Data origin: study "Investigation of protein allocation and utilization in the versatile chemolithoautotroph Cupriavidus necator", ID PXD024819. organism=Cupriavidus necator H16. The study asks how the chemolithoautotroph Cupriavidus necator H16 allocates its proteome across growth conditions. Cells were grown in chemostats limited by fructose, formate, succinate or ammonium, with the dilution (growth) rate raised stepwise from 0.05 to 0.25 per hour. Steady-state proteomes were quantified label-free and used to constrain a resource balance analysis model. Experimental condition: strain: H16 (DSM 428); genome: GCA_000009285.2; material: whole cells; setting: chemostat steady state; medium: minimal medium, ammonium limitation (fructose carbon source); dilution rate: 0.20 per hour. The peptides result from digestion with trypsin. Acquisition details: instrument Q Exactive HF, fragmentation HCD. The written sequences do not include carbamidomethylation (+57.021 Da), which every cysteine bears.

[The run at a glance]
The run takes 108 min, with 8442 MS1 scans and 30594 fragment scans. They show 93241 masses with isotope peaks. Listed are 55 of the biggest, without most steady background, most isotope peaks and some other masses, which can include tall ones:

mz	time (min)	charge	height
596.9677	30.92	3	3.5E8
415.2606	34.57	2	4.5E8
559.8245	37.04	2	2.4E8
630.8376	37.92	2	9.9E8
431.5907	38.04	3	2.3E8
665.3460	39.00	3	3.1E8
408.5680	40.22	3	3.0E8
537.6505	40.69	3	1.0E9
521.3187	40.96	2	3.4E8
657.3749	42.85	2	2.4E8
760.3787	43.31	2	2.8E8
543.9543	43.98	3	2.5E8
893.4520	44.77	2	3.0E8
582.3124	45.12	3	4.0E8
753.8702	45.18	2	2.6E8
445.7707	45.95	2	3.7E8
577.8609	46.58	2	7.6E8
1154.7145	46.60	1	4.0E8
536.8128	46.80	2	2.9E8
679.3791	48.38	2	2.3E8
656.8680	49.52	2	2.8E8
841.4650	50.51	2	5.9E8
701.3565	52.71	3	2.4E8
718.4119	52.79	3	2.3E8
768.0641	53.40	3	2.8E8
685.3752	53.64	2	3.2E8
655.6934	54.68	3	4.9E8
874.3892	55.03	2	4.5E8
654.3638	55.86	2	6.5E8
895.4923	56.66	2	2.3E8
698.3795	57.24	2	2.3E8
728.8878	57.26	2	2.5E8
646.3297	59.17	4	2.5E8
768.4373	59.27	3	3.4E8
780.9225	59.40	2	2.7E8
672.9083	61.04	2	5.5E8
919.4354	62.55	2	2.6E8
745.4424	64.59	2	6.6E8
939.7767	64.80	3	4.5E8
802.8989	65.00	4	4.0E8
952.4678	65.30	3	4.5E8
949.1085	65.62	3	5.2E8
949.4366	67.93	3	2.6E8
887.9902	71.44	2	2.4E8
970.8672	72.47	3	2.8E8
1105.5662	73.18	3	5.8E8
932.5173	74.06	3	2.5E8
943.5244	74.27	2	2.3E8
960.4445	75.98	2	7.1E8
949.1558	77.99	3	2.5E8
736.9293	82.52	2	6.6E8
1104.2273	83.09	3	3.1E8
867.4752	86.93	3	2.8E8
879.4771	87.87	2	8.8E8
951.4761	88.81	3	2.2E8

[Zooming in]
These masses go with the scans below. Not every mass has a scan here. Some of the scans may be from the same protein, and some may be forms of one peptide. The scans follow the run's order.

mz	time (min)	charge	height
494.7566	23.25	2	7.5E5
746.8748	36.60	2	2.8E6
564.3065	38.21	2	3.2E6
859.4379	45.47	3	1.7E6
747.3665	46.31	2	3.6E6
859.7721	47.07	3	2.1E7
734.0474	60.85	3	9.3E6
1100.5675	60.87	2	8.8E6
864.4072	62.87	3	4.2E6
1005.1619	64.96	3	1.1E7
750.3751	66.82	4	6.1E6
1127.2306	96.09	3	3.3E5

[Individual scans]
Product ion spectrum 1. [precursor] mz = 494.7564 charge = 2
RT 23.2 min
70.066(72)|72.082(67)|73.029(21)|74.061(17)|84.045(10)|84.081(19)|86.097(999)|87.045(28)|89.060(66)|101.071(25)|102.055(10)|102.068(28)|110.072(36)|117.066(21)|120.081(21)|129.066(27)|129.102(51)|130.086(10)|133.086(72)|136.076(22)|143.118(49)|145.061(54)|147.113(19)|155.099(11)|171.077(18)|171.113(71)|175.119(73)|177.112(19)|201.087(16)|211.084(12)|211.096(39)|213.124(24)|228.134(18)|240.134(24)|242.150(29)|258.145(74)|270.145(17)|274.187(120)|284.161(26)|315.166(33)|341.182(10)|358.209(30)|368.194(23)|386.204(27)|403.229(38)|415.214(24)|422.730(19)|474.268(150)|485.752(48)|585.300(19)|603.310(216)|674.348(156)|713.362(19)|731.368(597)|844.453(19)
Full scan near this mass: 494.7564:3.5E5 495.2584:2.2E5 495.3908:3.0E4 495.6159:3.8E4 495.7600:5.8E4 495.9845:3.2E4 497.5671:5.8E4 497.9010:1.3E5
Leading candidate: SGLGAEAEVR
Assignment confidence: 99%
Protein: ATP synthase subunit alpha (atpA, Q0K5M5)
Matched peaks: 86.097 imm. L/I | 731.368 y7 | 603.310 y5 | 674.348 y6 | 474.268 y4 | 274.187 y2 | 258.145 b3 | 175.119 y1 | 171.113 internal GL | 72.082 imm. V | 145.061 b2 | 143.118 internal GL-CO | 485.752 precursor-H2O^2 | 403.229 y3 | 315.166 b4 | 358.209 a5 | 242.150 internal LGA | 129.066 internal GA | 386.204 b5 | 101.071 internal GA-CO | 240.134 b3-H2O | 368.194 b5-H2O | 117.066 a2 | 422.730 y8^2 | 585.300 y5-H2O | 844.453 y8 | 713.362 y7-H2O | 228.134 internal GLG | 201.087 internal AE | 102.055 imm. E | 84.045 imm. E-H2O

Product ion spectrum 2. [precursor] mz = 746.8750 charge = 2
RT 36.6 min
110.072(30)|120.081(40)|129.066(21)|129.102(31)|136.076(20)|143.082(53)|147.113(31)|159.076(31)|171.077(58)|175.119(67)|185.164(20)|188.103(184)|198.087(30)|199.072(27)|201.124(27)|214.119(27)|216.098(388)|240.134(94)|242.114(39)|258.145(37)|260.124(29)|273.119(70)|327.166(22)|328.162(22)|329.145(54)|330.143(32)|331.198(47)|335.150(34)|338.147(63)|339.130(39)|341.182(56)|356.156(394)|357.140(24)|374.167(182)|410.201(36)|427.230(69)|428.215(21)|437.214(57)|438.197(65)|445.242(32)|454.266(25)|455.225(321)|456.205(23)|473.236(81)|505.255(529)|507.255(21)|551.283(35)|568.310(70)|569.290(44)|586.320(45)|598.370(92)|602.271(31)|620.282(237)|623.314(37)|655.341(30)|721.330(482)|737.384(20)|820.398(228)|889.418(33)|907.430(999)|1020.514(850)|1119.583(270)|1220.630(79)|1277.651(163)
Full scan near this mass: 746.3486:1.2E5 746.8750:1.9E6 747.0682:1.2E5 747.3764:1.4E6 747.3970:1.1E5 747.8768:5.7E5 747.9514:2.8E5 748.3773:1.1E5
Leading candidate: NTGTVISVTDGICR
Assignment confidence: 99%
Protein: ATP synthase subunit alpha (atpA, Q0K5M5)
Matched peaks: 907.430 y8 | 1020.514 y9 | 505.255 y4 | 721.330 y6 | 356.156 b4-H2O | 216.098 b2 | 455.225 b5-H2O | 1119.583 y10 | 620.282 y5 | 820.398 y7 | 188.103 a2 | 374.167 b4 | 1277.651 y12 | 240.134 internal GTV-H2O | 473.236 b5 | 1220.630 y11 | 568.310 b6-H2O | 273.119 b3 | 175.119 y1 | 586.320 b6 | 569.290 b6-NH3 | 242.114 internal TGT-H2O | 258.145 internal GTV | 335.150 y2 | 889.418 y8-H2O | 445.242 a5 | 159.076 internal TG | 602.271 y5-H2O | 198.087 b2-H2O | 655.341 b7-H2O | 260.124 internal TGT | 201.124 internal TV | 199.072 b2-NH3 | 357.140 b4-NH3 | 456.205 b5-NH3

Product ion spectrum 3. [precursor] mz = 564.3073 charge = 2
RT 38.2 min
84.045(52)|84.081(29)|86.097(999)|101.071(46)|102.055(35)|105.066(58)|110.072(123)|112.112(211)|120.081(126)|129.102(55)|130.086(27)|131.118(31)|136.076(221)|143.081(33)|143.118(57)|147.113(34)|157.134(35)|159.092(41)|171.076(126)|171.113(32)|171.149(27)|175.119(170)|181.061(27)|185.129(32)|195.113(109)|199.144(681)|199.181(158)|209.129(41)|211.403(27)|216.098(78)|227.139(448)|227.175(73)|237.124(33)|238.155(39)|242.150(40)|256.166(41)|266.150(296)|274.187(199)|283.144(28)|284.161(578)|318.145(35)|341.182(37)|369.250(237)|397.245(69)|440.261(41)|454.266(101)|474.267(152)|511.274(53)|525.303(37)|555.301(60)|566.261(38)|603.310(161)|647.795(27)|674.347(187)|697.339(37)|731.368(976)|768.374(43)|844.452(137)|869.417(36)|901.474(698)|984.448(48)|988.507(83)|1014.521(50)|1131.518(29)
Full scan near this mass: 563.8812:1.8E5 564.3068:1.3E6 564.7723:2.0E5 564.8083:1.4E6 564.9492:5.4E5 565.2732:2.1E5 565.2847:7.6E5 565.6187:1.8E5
Compared with scan 1, this peptide measures about 139.10 Da heavier. Shared peaks include scan 1's y1, y2, y4, y5, y6, y7 and y8. Shifted by that mass: scan 1's b2 to 284.161 (b3 here), b3 to 397.245 (b4 here), b4 to 454.266 (b5 here), b5 to 525.303 (b6 here).
Leading candidate: [+26.0157]-ISGLGAEAEVR
Assignment confidence: 85%
Protein: ATP synthase subunit alpha (atpA, Q0K5M5)
Matched peaks: 86.097 imm. L/I | 731.368 y7 | 901.474 y9 | 199.144 a2 | 284.161 b3 | 227.139 b2 | 266.150 b3-H2O | 369.250 a4 | 112.112 a1 | 274.187 y2 | 674.347 y6 | 175.119 y1 | 603.310 y5 | 474.267 y4 | 844.452 y8 | 454.266 b5 | 988.507 y10 | 397.245 b4 | 555.301 precursor-H2O^2 | 143.118 internal GL-CO | 84.045 imm. E-H2O | 209.129 b2-H2O | 256.166 a3 | 242.150 internal LGA | 525.303 b6 | 102.055 imm. E | 171.113 internal GL

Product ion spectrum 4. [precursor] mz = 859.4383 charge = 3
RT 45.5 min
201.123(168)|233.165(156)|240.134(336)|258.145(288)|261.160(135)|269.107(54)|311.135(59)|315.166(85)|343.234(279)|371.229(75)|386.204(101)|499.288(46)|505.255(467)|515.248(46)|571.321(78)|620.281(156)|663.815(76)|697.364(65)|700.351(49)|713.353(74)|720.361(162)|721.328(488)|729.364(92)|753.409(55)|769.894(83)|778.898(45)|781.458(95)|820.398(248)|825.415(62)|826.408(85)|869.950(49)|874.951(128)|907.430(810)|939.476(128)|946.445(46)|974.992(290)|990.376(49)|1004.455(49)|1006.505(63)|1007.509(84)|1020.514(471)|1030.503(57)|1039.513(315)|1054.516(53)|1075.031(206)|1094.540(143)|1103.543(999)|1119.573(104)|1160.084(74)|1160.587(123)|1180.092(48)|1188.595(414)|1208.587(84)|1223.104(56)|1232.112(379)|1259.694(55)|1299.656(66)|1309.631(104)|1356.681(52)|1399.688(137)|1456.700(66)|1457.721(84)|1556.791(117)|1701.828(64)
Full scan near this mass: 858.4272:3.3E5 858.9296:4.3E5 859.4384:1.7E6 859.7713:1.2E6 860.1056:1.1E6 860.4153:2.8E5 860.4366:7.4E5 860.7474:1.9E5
Compared with scan 2, this peptide measures about 1083.56 Da heavier. Recurring here: scan 2's y4, y5, y6, y7, y8, y9 and y10. Moved by the same mass: that scan's b2 to 1299.656 (b13 here), b3 to 1356.681 (b14 here), b4 to 1457.721 (b15 here), b5 to 1556.791 (b16 here).
Leading candidate: ISGLGAEAEVRN[+0.9840]TGTVISVTDGICR
Assignment confidence: 95%
Protein: ATP synthase subunit alpha (atpA, Q0K5M5)
Matched peaks: 1103.543 y21^2 | 907.430 y8 | 721.328 y6 | 1020.514 y9 | 505.255 y4 | 1188.595 y23^2 | 1232.112 y24^2 | 240.134 b3-H2O | 1039.513 y19^2 | 974.992 y18^2 | 258.145 b3 | 343.234 a4 | 820.398 y7 | 1075.031 y20^2 | 201.123 b2 | 720.361 b15-H2O^2 | 620.281 y5 | 1094.540 y21-H2O^2 | 939.476 y17^2 | 874.951 y16^2 | 1160.587 y22^2 M+1 | 1556.791 b16 | 1119.573 y10 | 729.364 b15^2 | 315.166 internal SGLG | 1457.721 b15 | 769.894 b16-H2O^2 | 371.229 b4 | 1160.084 y22^2 | 1299.656 b13 | 825.415 y15^2 | 1030.503 y19-H2O^2 | 1223.104 y24-H2O^2 | 1356.681 b14 | 869.950 b18-H2O^2 | 1180.092 y23-NH3^2 | 499.288 b6 | 778.898 b16^2

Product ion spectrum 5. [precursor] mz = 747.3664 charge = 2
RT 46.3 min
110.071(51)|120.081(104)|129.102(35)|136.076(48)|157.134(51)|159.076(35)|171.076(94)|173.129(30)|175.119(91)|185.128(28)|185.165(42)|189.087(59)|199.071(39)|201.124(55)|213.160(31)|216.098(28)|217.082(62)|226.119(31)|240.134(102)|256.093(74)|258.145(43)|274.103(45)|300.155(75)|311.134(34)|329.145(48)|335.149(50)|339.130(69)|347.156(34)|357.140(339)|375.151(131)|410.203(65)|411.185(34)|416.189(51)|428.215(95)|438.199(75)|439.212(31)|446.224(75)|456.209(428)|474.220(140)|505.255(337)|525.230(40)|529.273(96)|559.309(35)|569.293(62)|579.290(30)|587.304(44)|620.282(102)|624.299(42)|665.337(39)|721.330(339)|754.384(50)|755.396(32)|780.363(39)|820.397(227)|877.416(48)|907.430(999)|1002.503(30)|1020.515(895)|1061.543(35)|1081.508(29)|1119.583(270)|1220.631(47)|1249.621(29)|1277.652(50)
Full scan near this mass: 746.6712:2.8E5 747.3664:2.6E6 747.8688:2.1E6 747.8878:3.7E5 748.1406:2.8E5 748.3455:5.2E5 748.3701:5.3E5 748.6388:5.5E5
Relative to scan 2, the neutral mass is about 0.98 Da heavier. Recurring here: scan 2's y5, y6, y7, y8, y9, y10, y11 and y12. Shifted by that mass: that scan's b2 to 217.082, b3 to 274.103, b4 to 375.151, b5 to 474.220, b6 to 587.304.
Leading candidate: N[+0.9840]TGTVISVTDGICR
Assignment confidence: 99%
Protein: ATP synthase subunit alpha (atpA, Q0K5M5)
Matched peaks: 907.430 y8 | 1020.515 y9 | 456.209 b5-H2O | 357.140 b4-H2O | 721.330 y6 | 505.255 y4 | 1119.583 y10 | 820.397 y7 | 474.220 b5 | 375.151 b4 | 240.134 internal GTV-H2O | 620.282 y5 | 175.119 y1 | 446.224 a5 | 256.093 b3-H2O | 217.082 b2 | 569.293 b6-H2O | 189.087 a2 | 201.124 internal TV | 335.149 y2 | 1277.652 y12 | 1220.631 y11 | 274.103 b3 | 587.304 b6 | 258.145 internal GTV | 185.165 internal VI-CO | 199.071 b2-H2O | 559.309 a6 | 159.076 internal TG | 347.156 a4 | 755.396 b8-H2O | 213.160 internal VI | 173.129 internal TV-CO | 1002.503 y9-H2O

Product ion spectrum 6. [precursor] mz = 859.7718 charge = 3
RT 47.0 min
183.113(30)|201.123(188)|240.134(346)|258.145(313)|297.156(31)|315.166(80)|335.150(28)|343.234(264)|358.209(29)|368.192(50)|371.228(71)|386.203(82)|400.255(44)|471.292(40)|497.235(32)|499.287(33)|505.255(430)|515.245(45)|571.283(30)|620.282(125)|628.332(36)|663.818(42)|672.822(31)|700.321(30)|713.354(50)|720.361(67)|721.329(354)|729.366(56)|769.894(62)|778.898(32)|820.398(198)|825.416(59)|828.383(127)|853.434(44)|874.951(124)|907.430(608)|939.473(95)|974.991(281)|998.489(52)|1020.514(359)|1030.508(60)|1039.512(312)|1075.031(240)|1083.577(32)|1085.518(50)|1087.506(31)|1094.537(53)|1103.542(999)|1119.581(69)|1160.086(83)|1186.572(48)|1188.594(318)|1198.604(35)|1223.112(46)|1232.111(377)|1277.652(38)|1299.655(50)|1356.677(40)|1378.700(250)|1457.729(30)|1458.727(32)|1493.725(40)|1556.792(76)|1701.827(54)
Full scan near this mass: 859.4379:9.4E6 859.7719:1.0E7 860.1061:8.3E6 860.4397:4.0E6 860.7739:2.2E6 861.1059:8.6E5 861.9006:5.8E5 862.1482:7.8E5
Leading candidate: ISGLGAEAEVRN[+0.9840]TGTVISVTDGICR at M+1
Assignment confidence: 90%
Protein: ATP synthase subunit alpha (atpA, Q0K5M5)
Matched peaks: 1103.542 y21^2 | 907.430 y8 | 505.255 y4 | 1232.111 y24^2 | 1020.514 y9 | 721.329 y6 | 240.134 b3-H2O | 1188.594 y23^2 | 258.145 b3 | 1039.512 y19^2 | 974.991 y18^2 | 343.234 a4 | 1378.700 y13 | 1075.031 y20^2 | 820.398 y7 | 201.123 b2 | 620.282 y5 | 874.951 y16^2 | 939.473 y17^2 | 1160.086 y22^2 | 315.166 internal SGLG | 1556.792 b16 | 371.228 b4 | 1119.581 y10 | 720.361 b15-H2O^2 | 769.894 b16-H2O^2 | 1030.508 y19-H2O^2 | 825.416 y15^2 | 729.366 b15^2 | 1094.537 y21-H2O^2 | 1299.655 b13 | 1223.112 y24-H2O^2 | 853.434 precursor-H2O^3 | 1356.677 b14 | 1493.725 y14 | 471.292 a6 | 1277.652 y12 | 628.332 b7 | 1198.604 b12 | 499.287 b6 | 1083.577 b11 | 778.898 b16^2 | 1458.727 b15 M+1 | 183.113 b2-H2O | 1457.729 b15 | 335.150 y2

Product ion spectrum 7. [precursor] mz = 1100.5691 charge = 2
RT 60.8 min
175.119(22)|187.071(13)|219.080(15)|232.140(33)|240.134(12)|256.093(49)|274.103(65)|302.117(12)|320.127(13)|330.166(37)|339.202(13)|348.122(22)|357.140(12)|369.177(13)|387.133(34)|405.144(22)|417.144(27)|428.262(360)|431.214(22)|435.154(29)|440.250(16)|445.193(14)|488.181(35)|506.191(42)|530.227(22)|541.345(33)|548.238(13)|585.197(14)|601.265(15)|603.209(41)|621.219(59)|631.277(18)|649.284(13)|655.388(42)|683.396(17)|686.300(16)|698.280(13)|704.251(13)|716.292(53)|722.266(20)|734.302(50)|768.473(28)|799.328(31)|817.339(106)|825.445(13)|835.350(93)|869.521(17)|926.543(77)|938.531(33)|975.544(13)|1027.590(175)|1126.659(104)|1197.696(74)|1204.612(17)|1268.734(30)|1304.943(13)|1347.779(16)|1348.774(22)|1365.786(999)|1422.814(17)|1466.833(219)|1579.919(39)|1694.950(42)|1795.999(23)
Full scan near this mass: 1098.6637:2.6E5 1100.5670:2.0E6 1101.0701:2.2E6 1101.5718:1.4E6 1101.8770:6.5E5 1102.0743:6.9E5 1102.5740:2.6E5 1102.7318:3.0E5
Leading candidate: DASMTDLTPAAVTGTLNIPVGR
Assignment confidence: 99%
Protein: Aspartate-semialdehyde dehydrogenase (asd, Q0K8H1)
Matched peaks: 1365.786 y14 | 428.262 y4 | 1466.833 y15 | 1027.590 y10 | 817.339 b8-H2O | 1126.659 y11 | 835.350 b8 | 926.543 y9 | 1197.696 y12 | 274.103 b3 | 621.219 b6 | 716.292 b7-H2O | 734.302 b7 | 256.093 b3-H2O | 506.191 b5 | 1694.950 y17 | 655.388 y6 | 603.209 b6-H2O | 1579.919 y16 | 330.166 internal TDL | 488.181 b5-H2O | 387.133 b4-H2O | 541.345 y5 | 232.140 y2 | 1268.734 y13 | 435.154 internal SMTD | 768.473 y7 | 1795.999 y18 | 405.144 b4 | 1348.774 y14-H2O M+1 | 348.122 internal MTD | 431.214 internal TDLT | 175.119 y1 | 683.396 y14^2 | 869.521 y8 | 440.250 internal PAAVT | 1347.779 y14-H2O | 219.080 internal SM | 187.071 b2 | 339.202 internal PAAV | 320.127 internal SMT | 302.117 internal SMT-H2O | 240.134 internal PAA

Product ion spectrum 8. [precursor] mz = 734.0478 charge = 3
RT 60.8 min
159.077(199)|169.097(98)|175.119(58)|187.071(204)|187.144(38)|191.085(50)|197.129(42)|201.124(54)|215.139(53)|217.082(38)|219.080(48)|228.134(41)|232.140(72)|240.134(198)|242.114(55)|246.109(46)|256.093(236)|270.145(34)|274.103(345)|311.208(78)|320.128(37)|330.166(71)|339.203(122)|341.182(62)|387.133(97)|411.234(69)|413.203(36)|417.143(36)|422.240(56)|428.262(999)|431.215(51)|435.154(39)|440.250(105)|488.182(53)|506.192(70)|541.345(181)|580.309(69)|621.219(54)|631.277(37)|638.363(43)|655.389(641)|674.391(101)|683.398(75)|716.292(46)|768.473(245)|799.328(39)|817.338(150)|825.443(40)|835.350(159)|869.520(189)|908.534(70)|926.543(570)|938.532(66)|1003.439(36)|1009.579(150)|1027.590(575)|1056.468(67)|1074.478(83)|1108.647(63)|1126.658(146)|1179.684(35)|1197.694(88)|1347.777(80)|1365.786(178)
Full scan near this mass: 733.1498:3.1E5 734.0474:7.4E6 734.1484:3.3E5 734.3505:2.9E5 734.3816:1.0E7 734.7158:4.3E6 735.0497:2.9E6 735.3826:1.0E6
The same neutral mass as scan 7, in a different charge state and at about the same time. Shared peaks include that scan's y7, y8, y9, y10, y11, y12, y14 and y14^2.
Leading candidate: DASMTDLTPAAVTGTLNIPVGR
Assignment confidence: 99%
Protein: Aspartate-semialdehyde dehydrogenase (asd, Q0K8H1)
Matched peaks: 428.262 y4 | 655.389 y6 | 1027.590 y10 | 926.543 y9 | 274.103 b3 | 768.473 y7 | 256.093 b3-H2O | 187.071 b2 | 159.077 a2 | 240.134 internal PAA | 869.520 y8 | 541.345 y5 | 1365.786 y14 | 835.350 b8 | 817.338 b8-H2O | 1009.579 y10-H2O | 1126.658 y11 | 339.203 internal PAAV | 440.250 internal PAAVT | 674.391 y14-H2O^2 | 169.097 internal PA | 387.133 b4-H2O | 1197.694 y12 | 1074.478 b11 | 1347.777 y14-H2O | 683.398 y14^2 | 232.140 y2 | 330.166 internal TDL | 506.192 b5 | 908.534 y9-H2O | 411.234 y4-NH3 | 1056.468 b11-H2O | 1108.647 y11-H2O | 341.182 internal TPAA | 175.119 y1 | 621.219 b6 | 201.124 internal VT | 215.139 internal LT | 488.182 b5-H2O | 431.215 internal TDLT | 191.085 internal SM-CO | 219.080 internal SM | 716.292 b7-H2O | 246.109 a3 | 638.363 y6-NH3 | 197.129 internal PV | 228.134 internal LN | 435.154 internal SMTD | 187.144 internal LT-CO | 217.082 internal TD | 320.128 internal SMT | 1003.439 b10 | 1179.684 y12-H2O | 270.145 internal TPA

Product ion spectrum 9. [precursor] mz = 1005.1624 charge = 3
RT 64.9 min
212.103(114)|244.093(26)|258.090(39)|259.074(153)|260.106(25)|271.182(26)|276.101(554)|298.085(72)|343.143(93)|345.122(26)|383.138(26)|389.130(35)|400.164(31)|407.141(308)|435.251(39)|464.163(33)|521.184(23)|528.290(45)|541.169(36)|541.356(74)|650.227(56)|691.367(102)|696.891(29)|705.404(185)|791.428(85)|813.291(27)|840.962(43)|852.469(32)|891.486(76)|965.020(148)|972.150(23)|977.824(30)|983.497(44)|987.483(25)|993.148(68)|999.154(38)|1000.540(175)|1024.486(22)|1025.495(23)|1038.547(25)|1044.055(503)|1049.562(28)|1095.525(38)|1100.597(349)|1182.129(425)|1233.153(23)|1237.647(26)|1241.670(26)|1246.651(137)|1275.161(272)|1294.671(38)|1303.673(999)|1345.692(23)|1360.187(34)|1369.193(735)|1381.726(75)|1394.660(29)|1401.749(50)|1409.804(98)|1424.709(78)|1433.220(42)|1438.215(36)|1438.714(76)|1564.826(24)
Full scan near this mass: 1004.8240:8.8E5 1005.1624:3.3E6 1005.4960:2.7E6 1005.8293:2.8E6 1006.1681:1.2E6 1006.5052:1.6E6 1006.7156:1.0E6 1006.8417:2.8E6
Leading candidate: M[+15.9949]QMGGEYLSAFTVGDQLLWGAAEPLRR at M+1
Assignment confidence: 99%
Protein: Aspartate-semialdehyde dehydrogenase (asd, Q0K8H1)
Matched peaks: 1303.673 y24^2 | 1369.193 y25^2 | 276.101 b2 | 1044.055 y19^2 | 1182.129 y21^2 | 1100.597 y20^2 | 407.141 b3 | 1275.161 y23^2 | 705.404 y12^2 | 1000.540 y18^2 | 259.074 b2-NH3 | 965.020 y17^2 | 1246.651 y22^2 | 212.103 b2-CH4SO | 1409.804 y12 | 343.143 b3-CH4SO | 791.428 y14^2 | 1424.709 y26-NH3^2 | 891.486 y16^2 | 541.356 y4 | 650.227 b6 | 528.290 y9^2 | 983.497 precursor-CH4SO^3 | 840.962 y15^2 | 1433.220 y26^2 | 435.251 y8^2 | 258.090 b2-H2O | 999.154 precursor-NH3^3 | 1294.671 y24-H2O^2 | 389.130 b3-H2O | 1360.187 y25-H2O^2 | 464.163 b4 | 852.469 y8-NH3 | 400.164 b4-CH4SO | 696.891 y12-NH3^2 | 813.291 b7 | 244.093 internal DQ | 1237.647 y22-H2O^2 | 271.182 y4^2 | 1038.547 y9-NH3 | 260.106 internal QM | 1564.826 y14-NH3 | 521.184 b5

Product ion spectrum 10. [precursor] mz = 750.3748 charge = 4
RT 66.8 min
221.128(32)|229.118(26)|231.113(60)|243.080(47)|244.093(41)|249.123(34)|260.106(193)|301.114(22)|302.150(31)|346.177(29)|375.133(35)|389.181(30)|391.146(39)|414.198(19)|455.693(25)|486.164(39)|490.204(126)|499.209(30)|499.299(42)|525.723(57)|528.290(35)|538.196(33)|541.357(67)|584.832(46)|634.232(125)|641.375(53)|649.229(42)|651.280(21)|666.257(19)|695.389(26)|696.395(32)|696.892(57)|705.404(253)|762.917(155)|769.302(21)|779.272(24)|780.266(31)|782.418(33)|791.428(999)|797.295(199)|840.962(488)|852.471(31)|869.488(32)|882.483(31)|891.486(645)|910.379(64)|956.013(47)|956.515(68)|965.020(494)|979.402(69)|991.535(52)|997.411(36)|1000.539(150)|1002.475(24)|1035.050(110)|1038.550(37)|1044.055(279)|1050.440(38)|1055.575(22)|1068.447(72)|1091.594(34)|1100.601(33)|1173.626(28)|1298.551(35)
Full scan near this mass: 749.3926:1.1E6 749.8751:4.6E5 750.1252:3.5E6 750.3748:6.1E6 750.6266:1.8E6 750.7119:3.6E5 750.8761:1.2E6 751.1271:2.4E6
Leading candidate: MQMGGEYLSAFTVGDQLLWGAAEPLRR at M+2
Assignment confidence: 99%
Protein: Aspartate-semialdehyde dehydrogenase (asd, Q0K8H1)
Matched peaks: 791.428 y14^2 | 891.486 y16^2 | 965.020 y17^2 | 840.962 y15^2 | 1044.055 y19^2 | 705.404 y12^2 | 797.295 b7 | 260.106 b2 | 762.917 y13^2 | 1000.539 y18^2 | 634.232 b6 | 1035.050 y19-H2O^2 | 1068.447 b10 | 979.402 b9-H2O | 956.515 y17-NH3^2 | 541.357 y4 | 910.379 b8 | 231.113 internal FT-H2O | 696.892 y12-NH3^2 | 641.375 y11^2 | 991.535 y18-H2O^2 | 956.013 y17-H2O^2 | 243.080 b2-NH3 | 584.832 y10^2 | 244.093 internal DQ | 391.146 b3 | 1050.440 b10-H2O | 1038.550 y9-NH3 | 997.411 b9 | 1298.551 b12-H2O | 375.133 internal MGGE | 528.290 y9^2 | 249.123 internal FT | 1091.594 y20-H2O^2 | 782.418 y14-H2O^2 | 1100.601 y20^2 | 221.128 internal FT-CO | 869.488 y8 | 696.395 y12-H2O^2 | 882.483 y16-H2O^2 | 780.266 b7-NH3 | 852.471 y8-NH3 | 301.114 internal GDQ | 1055.575 y9 | 769.302 a7 | 414.198 internal GDQL

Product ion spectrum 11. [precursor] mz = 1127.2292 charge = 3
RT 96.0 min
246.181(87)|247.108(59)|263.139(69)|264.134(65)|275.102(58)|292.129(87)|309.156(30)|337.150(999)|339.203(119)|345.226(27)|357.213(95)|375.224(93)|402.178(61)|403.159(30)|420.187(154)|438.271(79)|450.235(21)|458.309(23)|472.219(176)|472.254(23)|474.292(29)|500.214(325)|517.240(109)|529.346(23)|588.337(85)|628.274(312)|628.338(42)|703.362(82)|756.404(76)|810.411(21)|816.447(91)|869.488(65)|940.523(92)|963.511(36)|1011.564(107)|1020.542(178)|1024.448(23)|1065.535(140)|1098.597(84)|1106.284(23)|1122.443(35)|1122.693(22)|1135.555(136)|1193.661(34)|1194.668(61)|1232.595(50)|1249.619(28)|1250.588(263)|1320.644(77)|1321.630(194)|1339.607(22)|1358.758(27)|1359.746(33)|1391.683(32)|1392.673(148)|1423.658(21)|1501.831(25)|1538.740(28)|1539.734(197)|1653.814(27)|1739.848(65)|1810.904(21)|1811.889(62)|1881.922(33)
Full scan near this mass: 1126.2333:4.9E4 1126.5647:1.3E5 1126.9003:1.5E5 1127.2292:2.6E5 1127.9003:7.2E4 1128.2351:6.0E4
Leading candidate: QAQYQPQQVWQLAASLFAAN[+0.9840]N[+0.9840]GFLDNVEVK
Assignment confidence: 95%
Protein: a variant or close relative of ATP synthase subunit alpha (atpA, Q0K5M5)
Matched peaks: 1250.588 y11 | 1539.734 y14 | 1321.630 y12 | 1020.542 y9 | 420.187 internal QYQ | 1392.673 y13 | 1135.555 y10 | 517.240 internal QYQP | 357.213 y3-H2O | 375.224 y3 | 816.447 y7 | 246.181 y2 | 588.337 y5 | 703.362 y6 | 1739.848 y16 | 963.511 y8 | 1881.922 y18 | 474.292 y4 | 1810.904 y17

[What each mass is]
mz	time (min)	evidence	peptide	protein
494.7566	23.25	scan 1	SGLGAEAEVR	atpA
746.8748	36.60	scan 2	NTGTVISVTDGICR	atpA
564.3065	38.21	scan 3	[+26.0157]-ISGLGAEAEVR	atpA
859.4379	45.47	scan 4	ISGLGAEAEVRN[+0.9840]TGTVISVTDGICR	atpA
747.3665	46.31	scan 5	N[+0.9840]TGTVISVTDGICR	atpA
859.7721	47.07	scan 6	ISGLGAEAEVRN[+0.9840]TGTVISVTDGICR at M+1	atpA
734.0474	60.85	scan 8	DASMTDLTPAAVTGTLNIPVGR	asd
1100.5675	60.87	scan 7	DASMTDLTPAAVTGTLNIPVGR	asd
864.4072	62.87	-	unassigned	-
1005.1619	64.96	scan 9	M[+15.9949]QMGGEYLSAFTVGDQLLWGAAEPLRR at M+1	asd
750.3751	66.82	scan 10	MQMGGEYLSAFTVGDQLLWGAAEPLRR at M+2	asd
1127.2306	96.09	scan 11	QAQYQPQQVWQLAASLFAAN[+0.9840]N[+0.9840]GFLDNVEVK	a variant or close relative of atpA

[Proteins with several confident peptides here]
- Scans 1, 2, 3, 4, 5, 6 and 11: 5 peptides of ATP synthase subunit alpha (atpA, Q0K5M5) or of its close relatives.
- Scans 7, 8, 9 and 10: 2 peptides of Aspartate-semialdehyde dehydrogenase (asd, Q0K8H1). These scans cover residues 319-340 and 344-370 of its 378 residues.